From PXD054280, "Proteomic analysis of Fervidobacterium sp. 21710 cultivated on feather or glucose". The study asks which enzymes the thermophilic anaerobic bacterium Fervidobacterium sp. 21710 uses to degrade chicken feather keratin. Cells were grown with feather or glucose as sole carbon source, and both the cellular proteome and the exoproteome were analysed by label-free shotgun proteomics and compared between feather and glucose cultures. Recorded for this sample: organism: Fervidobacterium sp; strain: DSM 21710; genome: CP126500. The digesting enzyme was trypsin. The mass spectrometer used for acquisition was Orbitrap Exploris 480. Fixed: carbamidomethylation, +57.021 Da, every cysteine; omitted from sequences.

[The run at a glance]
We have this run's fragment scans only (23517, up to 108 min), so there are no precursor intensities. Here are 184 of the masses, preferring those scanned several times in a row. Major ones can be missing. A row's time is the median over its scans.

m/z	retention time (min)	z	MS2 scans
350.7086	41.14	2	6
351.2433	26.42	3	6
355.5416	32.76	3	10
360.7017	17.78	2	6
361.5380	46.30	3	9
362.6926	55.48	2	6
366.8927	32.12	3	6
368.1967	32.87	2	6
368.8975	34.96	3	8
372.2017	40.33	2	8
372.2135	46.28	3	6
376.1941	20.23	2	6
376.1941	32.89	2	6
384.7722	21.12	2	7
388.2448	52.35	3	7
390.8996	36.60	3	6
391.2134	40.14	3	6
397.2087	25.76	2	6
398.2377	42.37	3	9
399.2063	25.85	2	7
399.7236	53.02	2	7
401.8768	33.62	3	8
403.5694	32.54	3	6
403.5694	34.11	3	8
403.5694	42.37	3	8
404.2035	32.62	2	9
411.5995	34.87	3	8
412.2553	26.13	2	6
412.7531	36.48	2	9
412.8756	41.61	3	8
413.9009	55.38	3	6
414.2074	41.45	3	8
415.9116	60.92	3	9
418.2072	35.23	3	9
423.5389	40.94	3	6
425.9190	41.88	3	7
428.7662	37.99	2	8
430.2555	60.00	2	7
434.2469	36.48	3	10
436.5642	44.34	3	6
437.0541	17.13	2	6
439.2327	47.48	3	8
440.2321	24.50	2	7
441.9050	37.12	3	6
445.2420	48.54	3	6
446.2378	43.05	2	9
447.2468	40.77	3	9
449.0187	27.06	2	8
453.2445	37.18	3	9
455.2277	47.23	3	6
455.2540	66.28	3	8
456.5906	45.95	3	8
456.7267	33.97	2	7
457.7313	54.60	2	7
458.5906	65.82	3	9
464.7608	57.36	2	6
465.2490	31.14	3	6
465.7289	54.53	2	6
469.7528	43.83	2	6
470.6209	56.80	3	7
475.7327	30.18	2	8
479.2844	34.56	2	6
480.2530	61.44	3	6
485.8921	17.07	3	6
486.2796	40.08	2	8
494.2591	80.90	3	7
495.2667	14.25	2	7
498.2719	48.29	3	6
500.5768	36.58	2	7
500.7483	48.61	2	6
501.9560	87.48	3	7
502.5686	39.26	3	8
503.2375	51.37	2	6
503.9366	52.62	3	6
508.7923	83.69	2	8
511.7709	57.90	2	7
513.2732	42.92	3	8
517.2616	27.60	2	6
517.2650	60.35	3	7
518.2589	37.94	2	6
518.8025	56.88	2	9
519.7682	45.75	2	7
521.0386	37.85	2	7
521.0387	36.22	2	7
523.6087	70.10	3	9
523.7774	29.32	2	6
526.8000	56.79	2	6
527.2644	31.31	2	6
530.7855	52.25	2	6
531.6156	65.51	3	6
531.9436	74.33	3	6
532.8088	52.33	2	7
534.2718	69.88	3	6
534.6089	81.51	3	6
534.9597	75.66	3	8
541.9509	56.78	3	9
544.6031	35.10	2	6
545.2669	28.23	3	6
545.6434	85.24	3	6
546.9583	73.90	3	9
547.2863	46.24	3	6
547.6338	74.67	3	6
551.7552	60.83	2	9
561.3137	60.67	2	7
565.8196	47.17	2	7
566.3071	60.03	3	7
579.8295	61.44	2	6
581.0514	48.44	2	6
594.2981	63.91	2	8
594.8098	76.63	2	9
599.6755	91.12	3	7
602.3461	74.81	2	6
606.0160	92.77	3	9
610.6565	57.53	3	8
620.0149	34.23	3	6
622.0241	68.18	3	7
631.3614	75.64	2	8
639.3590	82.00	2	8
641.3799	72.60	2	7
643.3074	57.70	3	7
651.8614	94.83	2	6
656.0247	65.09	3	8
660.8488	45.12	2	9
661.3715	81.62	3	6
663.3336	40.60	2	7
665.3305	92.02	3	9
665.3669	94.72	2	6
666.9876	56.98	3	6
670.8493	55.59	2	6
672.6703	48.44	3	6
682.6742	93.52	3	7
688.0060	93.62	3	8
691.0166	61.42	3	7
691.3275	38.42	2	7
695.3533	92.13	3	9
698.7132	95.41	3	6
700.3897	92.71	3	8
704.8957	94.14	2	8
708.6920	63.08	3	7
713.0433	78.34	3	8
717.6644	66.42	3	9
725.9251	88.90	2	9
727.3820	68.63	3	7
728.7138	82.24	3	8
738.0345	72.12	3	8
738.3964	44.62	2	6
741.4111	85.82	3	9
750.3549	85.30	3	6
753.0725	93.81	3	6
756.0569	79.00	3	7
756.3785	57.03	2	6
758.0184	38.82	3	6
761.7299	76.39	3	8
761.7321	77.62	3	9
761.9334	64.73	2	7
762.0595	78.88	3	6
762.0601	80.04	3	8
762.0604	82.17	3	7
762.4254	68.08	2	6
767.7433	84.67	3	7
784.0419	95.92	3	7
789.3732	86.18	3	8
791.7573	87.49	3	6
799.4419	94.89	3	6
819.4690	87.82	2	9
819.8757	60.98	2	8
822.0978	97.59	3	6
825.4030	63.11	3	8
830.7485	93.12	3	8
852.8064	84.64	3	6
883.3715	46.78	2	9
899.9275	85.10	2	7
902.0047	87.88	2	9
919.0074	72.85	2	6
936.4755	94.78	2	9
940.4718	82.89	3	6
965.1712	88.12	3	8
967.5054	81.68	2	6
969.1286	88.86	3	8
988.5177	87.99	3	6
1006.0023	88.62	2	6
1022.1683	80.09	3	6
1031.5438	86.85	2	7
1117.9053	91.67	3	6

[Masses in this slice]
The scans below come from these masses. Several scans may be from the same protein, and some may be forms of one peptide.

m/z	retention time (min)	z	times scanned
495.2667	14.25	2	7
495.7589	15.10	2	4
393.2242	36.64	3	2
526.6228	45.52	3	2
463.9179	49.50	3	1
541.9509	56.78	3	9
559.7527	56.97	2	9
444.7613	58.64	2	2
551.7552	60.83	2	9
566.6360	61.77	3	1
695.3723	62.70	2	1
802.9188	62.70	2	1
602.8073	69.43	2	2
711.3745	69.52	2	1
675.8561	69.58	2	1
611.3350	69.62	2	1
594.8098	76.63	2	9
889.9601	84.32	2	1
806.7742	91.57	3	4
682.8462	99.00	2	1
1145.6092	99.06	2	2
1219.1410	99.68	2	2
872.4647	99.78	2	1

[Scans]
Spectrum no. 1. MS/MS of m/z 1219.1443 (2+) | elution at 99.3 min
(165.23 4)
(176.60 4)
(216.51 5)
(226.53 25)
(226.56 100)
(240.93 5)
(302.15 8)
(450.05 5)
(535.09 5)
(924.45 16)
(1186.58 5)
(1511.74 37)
Interpreted peaks: 924.45 y7, 1186.58 y9 +YV, 1511.74 y12 +PVE, 302.15 internal GPF
Candidate peptides:
#1 EIVGLGPFIPVEYVPDQYVRF, probability 0.60
From: ABC transporter substrate-binding protein (ENL60_01750, A0A7V4KD55, Fervidobacterium pennivorans), if the peptide is right

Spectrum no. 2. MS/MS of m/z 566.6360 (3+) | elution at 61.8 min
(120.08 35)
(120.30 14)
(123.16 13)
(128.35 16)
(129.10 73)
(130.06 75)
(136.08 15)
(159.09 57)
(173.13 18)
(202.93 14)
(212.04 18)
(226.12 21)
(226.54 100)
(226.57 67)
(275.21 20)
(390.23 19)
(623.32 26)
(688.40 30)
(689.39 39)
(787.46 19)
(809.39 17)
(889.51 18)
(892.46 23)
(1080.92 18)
Interpreted peaks: 275.21 y2 +KK, 390.23 y3 +N(deam), 689.39 y6 +DAI, 889.51 y8 +TV, 623.32 b5, 809.39 b6 +W, 129.10 y1-H2O, 120.08 imm F, 159.09 imm W
Candidate peptides:
#1 KFAEFWTVDAIN(deam)KK, probability 0.85
From: ABC transporter substrate-binding protein (ENL60_01750, A0A7V4KD55, Fervidobacterium pennivorans)

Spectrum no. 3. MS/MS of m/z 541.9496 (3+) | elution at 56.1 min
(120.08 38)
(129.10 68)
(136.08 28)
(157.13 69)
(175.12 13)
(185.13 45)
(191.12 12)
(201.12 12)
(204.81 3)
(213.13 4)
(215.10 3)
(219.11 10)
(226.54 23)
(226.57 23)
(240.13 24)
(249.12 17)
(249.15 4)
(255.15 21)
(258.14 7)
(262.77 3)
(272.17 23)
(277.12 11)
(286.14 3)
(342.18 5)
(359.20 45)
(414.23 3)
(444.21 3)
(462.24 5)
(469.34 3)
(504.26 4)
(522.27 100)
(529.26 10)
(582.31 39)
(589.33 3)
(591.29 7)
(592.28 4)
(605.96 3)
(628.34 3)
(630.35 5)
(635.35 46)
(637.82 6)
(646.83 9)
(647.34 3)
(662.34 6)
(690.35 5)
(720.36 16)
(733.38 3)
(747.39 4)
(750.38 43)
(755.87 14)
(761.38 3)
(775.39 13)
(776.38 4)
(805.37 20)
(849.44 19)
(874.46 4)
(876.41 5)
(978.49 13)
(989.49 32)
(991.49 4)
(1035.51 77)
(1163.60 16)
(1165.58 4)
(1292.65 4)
Interpreted peaks: 175.12 y1 +R, 272.17 y2 +P, 359.20 y3 +S, 522.27 y4 +Y, 635.35 y5 +I, 750.38 y6 +D, 849.44 y7 +V, 978.49 y8 +E, 1035.51 y9 +G, 1163.60 y10 +K, 582.31 y10 2+, 1292.65 y11 +E, 646.83 y11 2+, 720.36 y12 2+ +F, 755.87 y13 2+ +A, 185.13 b2 +LA, 589.33 b5 +FEK, 775.39 b7 +GE, 874.46 b8 +V, 989.49 b9 +D, 255.15 y2-NH3, 342.18 y3-NH3, 504.26 y4-H2O, 637.82 y11-H2O 2+, 628.34 b6-H2O, 157.13 a2, 191.12 internal AF-CO, 215.10 internal VD, 219.11 internal AF, 240.13 internal EK-H2O, 249.12 internal FE-CO, 258.14 internal EK, 277.12 internal FE, 286.14 internal GEV, 414.23 internal KGEV, 120.08 imm F, 136.08 imm Y
Candidate peptides:
#1 LAFEKGEVDIYSPR, probability 0.99
From: ABC transporter substrate-binding protein (ENL60_01750, A0A7V4KD55, Fervidobacterium pennivorans)

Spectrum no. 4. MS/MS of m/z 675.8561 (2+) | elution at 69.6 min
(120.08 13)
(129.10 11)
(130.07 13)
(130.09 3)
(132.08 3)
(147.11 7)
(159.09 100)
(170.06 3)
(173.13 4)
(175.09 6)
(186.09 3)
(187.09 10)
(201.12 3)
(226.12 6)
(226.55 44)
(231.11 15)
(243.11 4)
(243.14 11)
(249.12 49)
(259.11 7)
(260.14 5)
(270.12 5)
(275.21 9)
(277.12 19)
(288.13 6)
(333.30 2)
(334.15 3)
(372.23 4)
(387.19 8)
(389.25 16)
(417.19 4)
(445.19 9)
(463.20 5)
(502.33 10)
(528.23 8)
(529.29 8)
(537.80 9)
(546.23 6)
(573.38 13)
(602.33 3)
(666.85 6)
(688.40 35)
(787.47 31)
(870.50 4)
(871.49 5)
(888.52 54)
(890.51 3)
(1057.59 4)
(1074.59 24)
Interpreted peaks: 147.11 y1 +K, 275.21 y2 +K, 389.25 y3 +N, 502.33 y4 +I, 573.38 y5 +A, 688.40 y6 +D, 787.47 y7 +V, 888.52 y8 +T, 1074.59 y9 +W, 537.80 y9 2+, 277.12 b2 +EF, 463.20 b3 +W, 129.10 y1-H2O, 130.09 y1-NH3, 870.50 y8-H2O, 871.49 y8-NH3, 529.29 y9-NH3 2+, 602.33 y10-H2O 2+, 259.11 b2-H2O, 445.19 b3-H2O, 546.23 b4-H2O, 249.12 a2, 666.85 p-H2O 2+, 173.13 internal TV-CO, 201.12 internal TV, 243.14 internal NK, 260.14 internal WT-CO, 270.12 internal WT-H2O, 288.13 internal WT, 334.15 internal FW, 387.19 internal TVDA, 120.08 imm F, 159.09 imm W
Candidate peptides:
#1 EFWTVDAINKK, probability 0.99
From: ABC transporter substrate-binding protein (ENL60_01750, A0A7V4KD55, Fervidobacterium pennivorans)

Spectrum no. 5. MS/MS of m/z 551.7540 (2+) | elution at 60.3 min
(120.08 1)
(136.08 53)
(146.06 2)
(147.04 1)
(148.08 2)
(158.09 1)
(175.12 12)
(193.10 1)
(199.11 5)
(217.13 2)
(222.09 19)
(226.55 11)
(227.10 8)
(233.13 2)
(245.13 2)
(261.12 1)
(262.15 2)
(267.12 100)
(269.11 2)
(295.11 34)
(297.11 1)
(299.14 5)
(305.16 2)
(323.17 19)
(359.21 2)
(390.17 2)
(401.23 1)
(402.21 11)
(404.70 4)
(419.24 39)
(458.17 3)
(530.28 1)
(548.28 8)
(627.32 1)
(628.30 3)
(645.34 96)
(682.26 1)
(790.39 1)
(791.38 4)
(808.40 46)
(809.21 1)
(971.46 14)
Interpreted peaks: 175.12 y1 +R, 419.24 y3 +PF, 548.28 y4 +E, 645.34 y5 +P, 323.17 y5 2+, 808.40 y6 +Y, 404.70 y6 2+, 971.46 y7 +Y, 295.11 b2 +MY, 458.17 b3 +Y, 158.09 y1-NH3, 305.16 y2-NH3, 401.23 y3-H2O, 402.21 y3-NH3, 530.28 y4-H2O, 627.32 y5-H2O, 628.30 y5-NH3, 790.39 y6-H2O, 791.38 y6-NH3, 267.12 a2, 199.11 internal PE-CO, 217.13 internal PF-CO, 227.10 internal PE, 233.13 internal YP-CO, 245.13 internal PF, 261.12 internal YP, 390.17 internal YPE, 120.08 imm F, 136.08 imm Y
Candidate peptides:
#1 MYYPEPFR, probability 0.99
From: ABC transporter substrate-binding protein (ENL60_01750, A0A7V4KD55, Fervidobacterium pennivorans)

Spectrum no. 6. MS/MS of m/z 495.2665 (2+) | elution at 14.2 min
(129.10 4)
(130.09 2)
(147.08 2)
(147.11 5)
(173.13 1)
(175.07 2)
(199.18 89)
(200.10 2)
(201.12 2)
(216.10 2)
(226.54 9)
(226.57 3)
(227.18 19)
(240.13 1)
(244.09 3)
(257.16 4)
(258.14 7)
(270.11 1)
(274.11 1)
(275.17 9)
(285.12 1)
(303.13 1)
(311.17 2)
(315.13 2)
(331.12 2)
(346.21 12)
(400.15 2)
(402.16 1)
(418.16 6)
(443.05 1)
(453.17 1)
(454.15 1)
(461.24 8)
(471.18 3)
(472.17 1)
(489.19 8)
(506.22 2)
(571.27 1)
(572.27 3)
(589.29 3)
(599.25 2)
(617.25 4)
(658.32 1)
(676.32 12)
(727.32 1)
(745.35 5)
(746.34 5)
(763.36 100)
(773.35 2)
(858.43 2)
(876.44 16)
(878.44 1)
Interpreted peaks: 147.11 y1 +K, 275.17 y2 +Q, 346.21 y3 +A, 461.24 y4 +D, 589.29 y5 +Q, 676.32 y6 +S, 763.36 y7 +S, 876.44 y8 +I, 227.18 b2 +II, 129.10 y1-H2O, 130.09 y1-NH3, 257.16 y2-H2O, 258.14 y2-NH3, 572.27 y5-NH3, 658.32 y6-H2O, 745.35 y7-H2O, 746.34 y7-NH3, 858.43 y8-H2O, 199.18 a2, 147.08 internal SS-CO, 173.13 internal IS-CO, 175.07 internal SS, 200.10 internal AQ, 201.12 internal IS, 216.10 internal SQ, 244.09 internal QD, 285.12 internal SSQ-H2O, 303.13 internal SSQ, 315.13 internal QDA, 331.12 internal SQD, 402.16 internal SQDA, 418.16 internal SSQD
Candidate peptides:
#1 IISSQDAQK, probability 0.99
From: ABC transporter substrate-binding protein (ENL60_01750, A0A7V4KD55, Fervidobacterium pennivorans)

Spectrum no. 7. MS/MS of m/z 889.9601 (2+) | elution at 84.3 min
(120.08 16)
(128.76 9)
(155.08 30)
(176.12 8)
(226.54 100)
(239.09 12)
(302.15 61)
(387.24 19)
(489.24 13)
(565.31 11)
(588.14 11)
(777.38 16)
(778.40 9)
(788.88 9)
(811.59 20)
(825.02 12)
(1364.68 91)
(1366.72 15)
Interpreted peaks: 565.31 y4, 777.38 y6 +PD, 1364.68 y11, 155.08 b2 +GP, 302.15 b3 +F, 489.24 internal PVEY, 120.08 imm F
Candidate peptides:
#1 GPFIPVEYVPDQYVR, probability 0.90
From: ABC transporter substrate-binding protein (ENL60_01750, A0A7V4KD55, Fervidobacterium pennivorans)

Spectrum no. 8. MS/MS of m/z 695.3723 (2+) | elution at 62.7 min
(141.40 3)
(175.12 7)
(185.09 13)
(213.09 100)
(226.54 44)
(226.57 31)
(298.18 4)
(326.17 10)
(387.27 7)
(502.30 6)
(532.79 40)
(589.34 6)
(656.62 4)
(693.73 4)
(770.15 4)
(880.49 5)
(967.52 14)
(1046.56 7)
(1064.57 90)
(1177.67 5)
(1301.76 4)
Interpreted peaks: 175.12 y1 +R, 387.27 y3 +VI, 502.30 y4 +D, 880.49 y7 +SYK, 967.52 y8 +S, 1064.57 y9 +P, 532.79 y9 2+, 1177.67 y10 +I, 589.34 y10 2+, 213.09 b2 +PD, 326.17 b3 +I, 1046.56 y9-H2O, 185.09 a2, 298.18 a3
Candidate peptides:
#1 PDIPSSYKDVIR, probability 0.99
From: ABC transporter substrate-binding protein (ENL60_01750, A0A7V4KD55, Fervidobacterium pennivorans)

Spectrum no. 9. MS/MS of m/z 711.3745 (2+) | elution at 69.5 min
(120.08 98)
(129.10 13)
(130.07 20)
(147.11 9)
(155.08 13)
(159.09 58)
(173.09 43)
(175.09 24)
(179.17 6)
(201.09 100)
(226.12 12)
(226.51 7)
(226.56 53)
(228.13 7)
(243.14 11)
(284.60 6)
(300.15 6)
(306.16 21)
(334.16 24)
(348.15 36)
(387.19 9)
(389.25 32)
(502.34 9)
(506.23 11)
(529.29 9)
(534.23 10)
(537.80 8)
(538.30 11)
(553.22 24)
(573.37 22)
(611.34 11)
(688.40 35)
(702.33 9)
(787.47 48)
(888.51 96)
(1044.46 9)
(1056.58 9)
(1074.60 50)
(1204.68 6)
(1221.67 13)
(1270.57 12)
Relative to scan 4, the neutral mass is about 71.04 Da heavier. Recurring here: scan 4's y3, y4, y5, y6, y7, y8, y9 and y9 2+. Shifted by that mass: that scan's b2 to 348.15 (b3 here), b3 to 534.23 (b4 here).
Interpreted peaks: 147.11 y1 +K, 389.25 y3 +NK, 502.34 y4 +I, 573.37 y5 +A, 688.40 y6 +D, 787.47 y7 +V, 888.51 y8 +T, 1074.60 y9 +W, 537.80 y9 2+, 1221.67 y10 +F, 611.34 y10 2+, 201.09 b2 +AE, 348.15 b3 +F, 534.23 b4 +W, 129.10 y1-H2O, 1056.58 y9-H2O, 529.29 y9-NH3 2+, 173.09 a2, 228.13 internal IN, 243.14 internal NK, 306.16 internal FW-CO, 334.16 internal FW, 387.19 internal TVDA, 120.08 imm F, 159.09 imm W
Candidate peptides:
#1 AEFWTVDAINKK, probability 0.99
From: ABC transporter substrate-binding protein (ENL60_01750, A0A7V4KD55, Fervidobacterium pennivorans)

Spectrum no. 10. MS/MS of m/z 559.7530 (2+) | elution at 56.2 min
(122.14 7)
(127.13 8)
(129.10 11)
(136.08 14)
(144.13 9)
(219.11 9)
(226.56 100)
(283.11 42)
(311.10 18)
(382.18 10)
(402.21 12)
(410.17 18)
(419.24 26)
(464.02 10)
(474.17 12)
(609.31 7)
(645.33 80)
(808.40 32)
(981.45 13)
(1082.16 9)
Relative to scan 5, this peptide measures about 16.00 Da heavier. Recurring here: scan 5's y3, y5 and y6. Shifted by that mass: that scan's b2 to 311.10, b3 to 474.17.
Interpreted peaks: 419.24 y3 +PFR, 645.33 y5 +PE, 808.40 y6 +Y, 311.10 b2 +M(ox)Y, 474.17 b3 +Y, 402.21 y3-NH3, 410.17 b3-CH4SO, 283.11 a2, 136.08 imm Y
Candidate peptides:
#1 M(ox)YYPEPFR, probability 0.90
From: ABC transporter substrate-binding protein (ENL60_01750, A0A7V4KD55, Fervidobacterium pennivorans)

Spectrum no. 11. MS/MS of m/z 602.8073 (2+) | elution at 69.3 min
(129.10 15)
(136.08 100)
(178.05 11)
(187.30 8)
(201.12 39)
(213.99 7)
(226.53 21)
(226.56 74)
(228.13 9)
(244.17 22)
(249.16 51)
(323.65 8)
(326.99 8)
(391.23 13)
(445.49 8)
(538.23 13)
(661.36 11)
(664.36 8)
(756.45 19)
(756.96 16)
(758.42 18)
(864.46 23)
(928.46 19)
Interpreted peaks: 244.17 y2 +PK, 391.23 y3 +F, 928.46 y8, 538.23 b5, 129.10 y1-H2O, 864.46 y8-CH4SO, 249.16 a2, 228.13 internal LGG, 136.08 imm Y
Candidate peptides:
#1 YLGGM(ox)YIFPK, probability 0.90
From: ABC transporter substrate-binding protein (ENL60_01750, A0A7V4KD55, Fervidobacterium pennivorans)

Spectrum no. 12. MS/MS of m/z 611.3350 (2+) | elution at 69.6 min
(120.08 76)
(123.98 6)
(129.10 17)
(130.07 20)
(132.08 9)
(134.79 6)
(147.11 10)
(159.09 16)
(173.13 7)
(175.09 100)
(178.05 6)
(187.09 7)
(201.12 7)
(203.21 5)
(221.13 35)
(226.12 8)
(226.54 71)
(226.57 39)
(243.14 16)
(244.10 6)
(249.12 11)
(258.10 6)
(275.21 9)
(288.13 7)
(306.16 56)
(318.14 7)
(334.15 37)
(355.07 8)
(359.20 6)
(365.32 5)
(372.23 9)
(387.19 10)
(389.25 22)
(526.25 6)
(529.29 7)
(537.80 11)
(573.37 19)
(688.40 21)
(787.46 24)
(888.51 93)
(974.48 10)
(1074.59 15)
Against scan 4, this peptide measures about 129.04 Da lighter. Recurring here: scan 4's y2, y3, y5, y6, y7, y8, y9 and y9 2+. Shifted by that mass: scan 4's b3 to 334.15 (b2 here).
Interpreted peaks: 147.11 y1 +K, 275.21 y2 +K, 389.25 y3 +N, 573.37 y5 +AI, 688.40 y6 +D, 787.46 y7 +V, 888.51 y8 +T, 1074.59 y9 +W, 537.80 y9 2+, 334.15 b2 +FW, 129.10 y1-H2O, 372.23 y3-NH3, 529.29 y9-NH3 2+, 306.16 a2, 173.13 internal TV-CO, 201.12 internal TV, 243.14 internal NK, 288.13 internal WT, 387.19 internal TVDA, 120.08 imm F, 159.09 imm W
Candidate peptides:
#1 FWTVDAINKK, probability 0.99
From: ABC transporter substrate-binding protein (ENL60_01750, A0A7V4KD55, Fervidobacterium pennivorans)

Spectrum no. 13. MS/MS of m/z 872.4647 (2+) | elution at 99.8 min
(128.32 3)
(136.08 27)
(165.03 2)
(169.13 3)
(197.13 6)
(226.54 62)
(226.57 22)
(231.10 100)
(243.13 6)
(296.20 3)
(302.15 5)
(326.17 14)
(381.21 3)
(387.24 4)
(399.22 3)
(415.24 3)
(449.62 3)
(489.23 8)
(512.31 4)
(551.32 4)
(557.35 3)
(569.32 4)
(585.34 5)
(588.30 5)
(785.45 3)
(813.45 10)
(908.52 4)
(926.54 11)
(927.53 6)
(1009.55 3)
Interpreted peaks: 231.10 y2 +PD, 243.13 b2 +EL, 399.22 b4 +VG, 512.31 b5 +L, 569.32 b6 +G, 813.45 b8 +PF, 926.54 b9 +I, 381.21 b4-H2O, 551.32 b6-H2O, 908.52 b9-H2O, 169.13 internal PV-CO, 197.13 internal PV, 302.15 internal GPF, 326.17 internal PVE, 415.24 internal LGPF, 489.23 internal PVEY, 588.30 internal PVEYV, 136.08 imm Y
Candidate peptides:
#1 ELVGLGPFIPVEYVPD, probability 0.45
#2 EIVGLGPFIPVEYVPD, probability 0.45
From: ABC transporter substrate-binding protein (ENL60_01750, A0A7V4KD55, Fervidobacterium pennivorans)

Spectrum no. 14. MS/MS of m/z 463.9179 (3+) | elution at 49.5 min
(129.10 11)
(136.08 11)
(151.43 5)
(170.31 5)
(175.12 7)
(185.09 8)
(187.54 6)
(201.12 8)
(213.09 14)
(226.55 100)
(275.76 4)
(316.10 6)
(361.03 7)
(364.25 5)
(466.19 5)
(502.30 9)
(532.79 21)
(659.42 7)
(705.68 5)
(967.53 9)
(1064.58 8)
The same neutral mass as scan 8, at another charge, but 13 min earlier. Shared peaks include that scan's b2, y1, y4, y8, y9 and y9 2+.
Interpreted peaks: 175.12 y1 +R, 502.30 y4 +DVI, 967.53 y8, 1064.58 y9 +P, 532.79 y9 2+, 213.09 b2 +PD, 185.09 a2, 136.08 imm Y
Candidate peptides:
#1 PDIPSSYKDVIR, probability 0.90
From: ABC transporter substrate-binding protein (ENL60_01750, A0A7V4KD55, Fervidobacterium pennivorans)

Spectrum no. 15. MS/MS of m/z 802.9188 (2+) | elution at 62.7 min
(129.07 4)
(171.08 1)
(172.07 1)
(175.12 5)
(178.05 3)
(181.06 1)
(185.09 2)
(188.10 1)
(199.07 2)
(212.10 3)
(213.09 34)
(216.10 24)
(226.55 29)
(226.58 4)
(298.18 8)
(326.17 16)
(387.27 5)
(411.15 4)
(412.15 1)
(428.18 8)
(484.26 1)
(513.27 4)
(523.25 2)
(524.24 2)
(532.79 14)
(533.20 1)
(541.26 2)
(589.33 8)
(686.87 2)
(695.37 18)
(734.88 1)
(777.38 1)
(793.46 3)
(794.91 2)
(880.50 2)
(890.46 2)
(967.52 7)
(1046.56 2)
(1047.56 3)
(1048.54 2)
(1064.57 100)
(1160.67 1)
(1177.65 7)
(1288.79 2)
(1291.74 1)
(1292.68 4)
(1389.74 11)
Against scan 14, this peptide measures about 215.09 Da heavier. The peaks in common include scan 14's y1, y8, y9 and y9 2+. Moved by the same mass: scan 14's b2 to 428.18 (b4 here).
Interpreted peaks: 175.12 y1 +R, 387.27 y3 +VI, 793.46 y6 +YKD, 880.50 y7 +S, 967.52 y8 +S, 484.26 y8 2+, 1064.57 y9 +P, 532.79 y9 2+, 1177.65 y10 +I, 589.33 y10 2+, 1292.68 y11 +D, 1389.74 y12 +P, 695.37 y12 2+, 216.10 b2 +TN, 428.18 b4 +PD, 541.26 b5 +I, 1046.56 y9-H2O, 1047.56 y9-NH3, 199.07 b2-NH3, 411.15 b4-NH3, 523.25 b5-H2O, 524.24 b5-NH3, 188.10 a2, 513.27 a5, 185.09 internal PS, 212.10 internal NP, 213.09 internal PD, 298.18 internal IPS, 326.17 internal PDI
Candidate peptides:
#1 TNPDIPSSYKDVIR, probability 0.99
From: ABC transporter substrate-binding protein (ENL60_01750, A0A7V4KD55, Fervidobacterium pennivorans)

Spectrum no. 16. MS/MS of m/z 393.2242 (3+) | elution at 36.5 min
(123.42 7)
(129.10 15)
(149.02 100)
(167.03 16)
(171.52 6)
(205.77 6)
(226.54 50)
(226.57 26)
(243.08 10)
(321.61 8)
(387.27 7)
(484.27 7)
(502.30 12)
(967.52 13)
Against scan 8, the neutral mass is about 212.08 Da lighter. The peaks in common include that scan's y3, y4 and y8.
Interpreted peaks: 387.27 y3 +VIR, 502.30 y4 +D, 967.52 y8, 484.27 y8 2+
Candidate peptides:
#1 IPSSYKDVIR, probability 0.90
From: ABC transporter substrate-binding protein (ENL60_01750, A0A7V4KD55, Fervidobacterium pennivorans)

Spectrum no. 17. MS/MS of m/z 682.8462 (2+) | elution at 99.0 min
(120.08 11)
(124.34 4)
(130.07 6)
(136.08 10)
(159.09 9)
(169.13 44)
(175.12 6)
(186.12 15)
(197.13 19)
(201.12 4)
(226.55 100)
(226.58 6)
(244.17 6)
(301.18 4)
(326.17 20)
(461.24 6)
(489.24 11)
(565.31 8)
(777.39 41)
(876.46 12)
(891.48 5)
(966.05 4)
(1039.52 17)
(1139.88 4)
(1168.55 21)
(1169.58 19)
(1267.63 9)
Interpreted peaks: 175.12 y1 +R, 565.31 y4 +QYV, 777.39 y6 +PD, 876.46 y7 +V, 1039.52 y8 +Y, 1168.55 y9 +E, 1267.63 y10 +V, 197.13 b2 +PV, 326.17 b3 +E, 489.24 b4 +Y, 169.13 a2, 461.24 a4, 136.08 imm Y
Candidate peptides:
#1 PVEYVPDQYVR, probability 0.99
From: ABC transporter substrate-binding protein (ENL60_01750, A0A7V4KD55, Fervidobacterium pennivorans)

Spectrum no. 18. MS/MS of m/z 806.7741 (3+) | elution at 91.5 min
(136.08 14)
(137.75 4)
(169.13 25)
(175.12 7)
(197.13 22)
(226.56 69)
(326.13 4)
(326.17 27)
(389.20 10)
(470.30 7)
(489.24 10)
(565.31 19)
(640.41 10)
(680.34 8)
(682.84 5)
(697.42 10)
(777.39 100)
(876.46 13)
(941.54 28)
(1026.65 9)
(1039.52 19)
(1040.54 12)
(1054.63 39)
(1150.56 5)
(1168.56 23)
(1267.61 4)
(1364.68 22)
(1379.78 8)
Compared with scan 7, the neutral mass is about 639.39 Da heavier. Shared peaks include that scan's y4, y6 and y11. Shifted by that mass: that scan's b3 to 941.54 (b9 here).
Interpreted peaks: 175.12 y1 +R, 565.31 y4 +QYV, 680.34 y5 +D, 777.39 y6 +P, 389.20 y6 2+, 876.46 y7 +V, 1039.52 y8 +Y, 1168.56 y9 +E, 1267.61 y10 +V, 1364.68 y11 +P, 682.84 y11 2+, 470.30 b4, 640.41 b6 +GL, 697.42 b7 +G, 941.54 b9 +PF, 1054.63 b10 +I, 1379.78 b13 +PVE, 1150.56 y9-H2O, 169.13 internal PV-CO, 197.13 internal PV, 326.17 internal PVE, 489.24 internal PVEY, 136.08 imm Y
Candidate peptides:
#1 KEIVGLGPFIPVEYVPDQYVR, probability 0.99
From: ABC transporter substrate-binding protein (ENL60_01750, A0A7V4KD55, Fervidobacterium pennivorans)

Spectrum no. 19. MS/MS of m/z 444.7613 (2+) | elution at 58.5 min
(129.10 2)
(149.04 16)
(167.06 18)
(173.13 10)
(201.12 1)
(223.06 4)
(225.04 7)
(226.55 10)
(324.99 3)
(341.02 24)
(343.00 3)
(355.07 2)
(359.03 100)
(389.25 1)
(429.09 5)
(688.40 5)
Interpreted peaks: 389.25 y3 +NKK, 688.40 y6 +DAI, 201.12 b2 +TV, 129.10 y1-H2O, 173.13 a2
Candidate peptides:
#1 TVDAINKK, probability 0.30
From: ABC transporter substrate-binding protein (ENL60_01750, A0A7V4KD55, Fervidobacterium pennivorans), if the peptide is right

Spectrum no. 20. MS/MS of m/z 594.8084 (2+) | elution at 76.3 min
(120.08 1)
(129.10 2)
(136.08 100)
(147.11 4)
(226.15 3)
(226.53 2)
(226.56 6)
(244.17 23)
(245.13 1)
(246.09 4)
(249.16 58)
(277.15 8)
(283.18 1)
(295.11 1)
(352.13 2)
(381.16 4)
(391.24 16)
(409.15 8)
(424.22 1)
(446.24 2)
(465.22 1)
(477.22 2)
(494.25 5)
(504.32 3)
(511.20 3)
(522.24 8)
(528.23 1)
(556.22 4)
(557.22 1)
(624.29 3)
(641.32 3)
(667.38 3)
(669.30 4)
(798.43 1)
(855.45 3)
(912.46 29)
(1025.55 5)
Relative to scan 11, this peptide measures about 16.00 Da lighter. Shared peaks include scan 11's y2 and y3. Shifted by that mass: that scan's b5 to 522.24, y8 to 912.46.
Interpreted peaks: 147.11 y1 +K, 244.17 y2 +P, 391.24 y3 +F, 504.32 y4 +I, 667.38 y5 +Y, 798.43 y6 +M, 855.45 y7 +G, 912.46 y8 +G, 1025.55 y9 +L, 277.15 b2 +YL, 522.24 b5 +GGM, 129.10 y1-H2O, 226.15 y2-H2O, 249.16 a2, 494.25 a5, 245.13 internal FP, 246.09 internal GGM, 295.11 internal MY, 352.13 internal GMY, 409.15 internal GGMY, 424.22 internal YIF, 465.22 internal GMYI, 120.08 imm F, 136.08 imm Y
Candidate peptides:
#1 YLGGMYIFPK, probability 0.99
From: ABC transporter substrate-binding protein (ENL60_01750, A0A7V4KD55, Fervidobacterium pennivorans)

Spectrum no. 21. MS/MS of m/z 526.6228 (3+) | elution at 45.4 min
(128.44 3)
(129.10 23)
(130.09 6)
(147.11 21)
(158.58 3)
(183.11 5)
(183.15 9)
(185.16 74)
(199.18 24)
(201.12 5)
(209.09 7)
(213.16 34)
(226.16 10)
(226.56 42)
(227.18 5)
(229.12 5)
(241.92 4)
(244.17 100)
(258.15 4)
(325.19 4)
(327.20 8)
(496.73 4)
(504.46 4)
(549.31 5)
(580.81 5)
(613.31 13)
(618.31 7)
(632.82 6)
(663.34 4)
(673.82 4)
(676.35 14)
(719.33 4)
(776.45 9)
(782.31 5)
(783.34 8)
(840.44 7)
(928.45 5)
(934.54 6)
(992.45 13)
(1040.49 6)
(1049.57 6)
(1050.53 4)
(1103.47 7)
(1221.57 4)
Against scan 6, this peptide measures about 588.33 Da heavier. The peaks in common include scan 6's b2 and y1. Shifted by that mass: that scan's y3 to 934.54 (y8 here), y4 to 1049.57 (y9 here).
Interpreted peaks: 147.11 y1 +K, 934.54 y8, 1049.57 y9 +D, 632.82 y11 2+ +SQ, 676.35 y12 2+ +S, 227.18 b2 +II, 129.10 y1-H2O, 130.09 y1-NH3, 258.15 y2-H2O, 580.81 y10-NH3 2+, 199.18 a2
Candidate peptides:
#1 IISSQDAQKLAFEK, probability 0.90
From: ABC transporter substrate-binding protein (ENL60_01750, A0A7V4KD55, Fervidobacterium pennivorans)

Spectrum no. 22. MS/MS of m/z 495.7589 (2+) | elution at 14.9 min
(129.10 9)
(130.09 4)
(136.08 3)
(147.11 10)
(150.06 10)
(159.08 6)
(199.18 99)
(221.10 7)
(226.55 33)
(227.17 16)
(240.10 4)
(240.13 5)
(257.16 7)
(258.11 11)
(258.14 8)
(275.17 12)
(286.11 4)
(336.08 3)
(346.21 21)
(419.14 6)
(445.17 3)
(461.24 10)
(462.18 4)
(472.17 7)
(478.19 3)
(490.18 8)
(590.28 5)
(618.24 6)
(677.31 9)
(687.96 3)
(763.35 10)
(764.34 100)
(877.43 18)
Compared with scan 6, the neutral mass is about 0.98 Da heavier. Shared peaks include that scan's b2, y1, y2, y3 and y4. Shifted by that mass: that scan's y5 to 590.28, y6 to 677.31, y7 to 764.34, y8 to 877.43.
Interpreted peaks: 147.11 y1 +K, 275.17 y2 +Q, 346.21 y3 +A, 461.24 y4 +D, 590.28 y5 +Q(deam), 677.31 y6 +S, 764.34 y7 +S, 877.43 y8 +I, 227.17 b2 +II, 129.10 y1-H2O, 130.09 y1-NH3, 257.16 y2-H2O, 258.14 y2-NH3, 199.18 a2, 419.14 internal SSQ(deam)D
Candidate peptides:
#1 IISSQ(deam)DAQK, probability 0.99
From: ABC transporter substrate-binding protein (ENL60_01750, A0A7V4KD55, Fervidobacterium pennivorans)

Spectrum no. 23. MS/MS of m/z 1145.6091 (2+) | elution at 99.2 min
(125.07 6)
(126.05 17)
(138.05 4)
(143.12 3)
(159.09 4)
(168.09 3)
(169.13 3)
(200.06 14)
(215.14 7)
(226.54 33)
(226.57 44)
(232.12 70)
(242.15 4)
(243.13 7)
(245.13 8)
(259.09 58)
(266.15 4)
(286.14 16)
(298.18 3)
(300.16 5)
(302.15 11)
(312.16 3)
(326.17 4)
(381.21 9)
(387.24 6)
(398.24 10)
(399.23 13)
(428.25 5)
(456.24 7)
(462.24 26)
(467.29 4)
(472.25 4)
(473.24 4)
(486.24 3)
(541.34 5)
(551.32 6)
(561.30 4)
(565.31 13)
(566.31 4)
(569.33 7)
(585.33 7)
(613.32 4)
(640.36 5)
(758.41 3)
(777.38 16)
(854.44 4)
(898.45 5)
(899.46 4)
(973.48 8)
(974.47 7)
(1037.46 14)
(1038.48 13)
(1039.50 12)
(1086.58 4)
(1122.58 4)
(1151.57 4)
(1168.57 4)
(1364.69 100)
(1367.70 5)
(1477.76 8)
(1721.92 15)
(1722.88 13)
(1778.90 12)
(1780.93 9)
Relative to scan 18, this peptide measures about 128.10 Da lighter. The peaks in common include that scan's y4, y6, y9 and y11. Moved by the same mass: that scan's b7 to 569.33 (b6 here).
Interpreted peaks: 565.31 y4, 777.38 y6 +PD, 1168.57 y9 +EYV, 1364.69 y11 +PV, 1477.76 y12 +I, 1721.92 y14 +PF, 1778.90 y15 +G, 243.13 b2 +EI, 399.23 b4 +VG, 569.33 b6 +LG, 381.21 b4-H2O, 551.32 b6-H2O, 215.14 a2, 541.34 a6, 302.15 internal GPF, 312.16 internal VPD, 326.17 internal PVE
Candidate peptides:
#1 EIVGLGPFIPVEYVPDQYVR, probability 0.90
From: ABC transporter substrate-binding protein (ENL60_01750, A0A7V4KD55, Fervidobacterium pennivorans)

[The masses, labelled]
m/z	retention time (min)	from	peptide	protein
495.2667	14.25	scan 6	IISSQDAQK	ABC transporter substrate-binding protein (A0A7V4KD55)
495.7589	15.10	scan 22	IISSQ(deam)DAQK	ABC transporter substrate-binding protein (A0A7V4KD55)
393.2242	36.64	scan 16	IPSSYKDVIR	ABC transporter substrate-binding protein (A0A7V4KD55)
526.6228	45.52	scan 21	IISSQDAQKLAFEK	ABC transporter substrate-binding protein (A0A7V4KD55)
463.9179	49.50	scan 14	PDIPSSYKDVIR	ABC transporter substrate-binding protein (A0A7V4KD55)
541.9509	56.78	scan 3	LAFEKGEVDIYSPR	ABC transporter substrate-binding protein (A0A7V4KD55)
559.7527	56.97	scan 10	M(ox)YYPEPFR	ABC transporter substrate-binding protein (A0A7V4KD55)
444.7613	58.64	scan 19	TVDAINKK (only a guess)	ABC transporter substrate-binding protein (A0A7V4KD55), if the peptide is right
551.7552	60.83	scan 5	MYYPEPFR	ABC transporter substrate-binding protein (A0A7V4KD55)
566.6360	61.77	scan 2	KFAEFWTVDAIN(deam)KK	ABC transporter substrate-binding protein (A0A7V4KD55)
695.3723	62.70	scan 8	PDIPSSYKDVIR	ABC transporter substrate-binding protein (A0A7V4KD55)
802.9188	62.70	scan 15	TNPDIPSSYKDVIR	ABC transporter substrate-binding protein (A0A7V4KD55)
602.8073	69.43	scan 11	YLGGM(ox)YIFPK	ABC transporter substrate-binding protein (A0A7V4KD55)
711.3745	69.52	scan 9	AEFWTVDAINKK	ABC transporter substrate-binding protein (A0A7V4KD55)
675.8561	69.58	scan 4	EFWTVDAINKK	ABC transporter substrate-binding protein (A0A7V4KD55)
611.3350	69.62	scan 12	FWTVDAINKK	ABC transporter substrate-binding protein (A0A7V4KD55)
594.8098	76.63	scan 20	YLGGMYIFPK	ABC transporter substrate-binding protein (A0A7V4KD55)
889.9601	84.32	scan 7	GPFIPVEYVPDQYVR	ABC transporter substrate-binding protein (A0A7V4KD55)
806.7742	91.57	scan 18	KEIVGLGPFIPVEYVPDQYVR	ABC transporter substrate-binding protein (A0A7V4KD55)
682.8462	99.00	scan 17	PVEYVPDQYVR	ABC transporter substrate-binding protein (A0A7V4KD55)
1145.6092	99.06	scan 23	EIVGLGPFIPVEYVPDQYVR	ABC transporter substrate-binding protein (A0A7V4KD55)
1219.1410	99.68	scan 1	EIVGLGPFIPVEYVPDQYVRF (uncertain)	ABC transporter substrate-binding protein (A0A7V4KD55), if the peptide is right
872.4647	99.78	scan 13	ELVGLGPFIPVEYVPD (I or L uncertain)	ABC transporter substrate-binding protein (A0A7V4KD55)

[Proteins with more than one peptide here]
- Scans 2, 3, 4, 5, 6, 7, 8, 9, 10, 11, 12, 13, 14, 15, 16, 17, 18, 20, 21, 22 and 23: 17 peptides of ABC transporter substrate-binding protein (ENL60_01750, A0A7V4KD55, Fervidobacterium pennivorans). These scans cover residues 130-143, 162-169, 174-183, 194-227 and 254-276 of its 577 residues. Scans 1 and 19 may belong here too.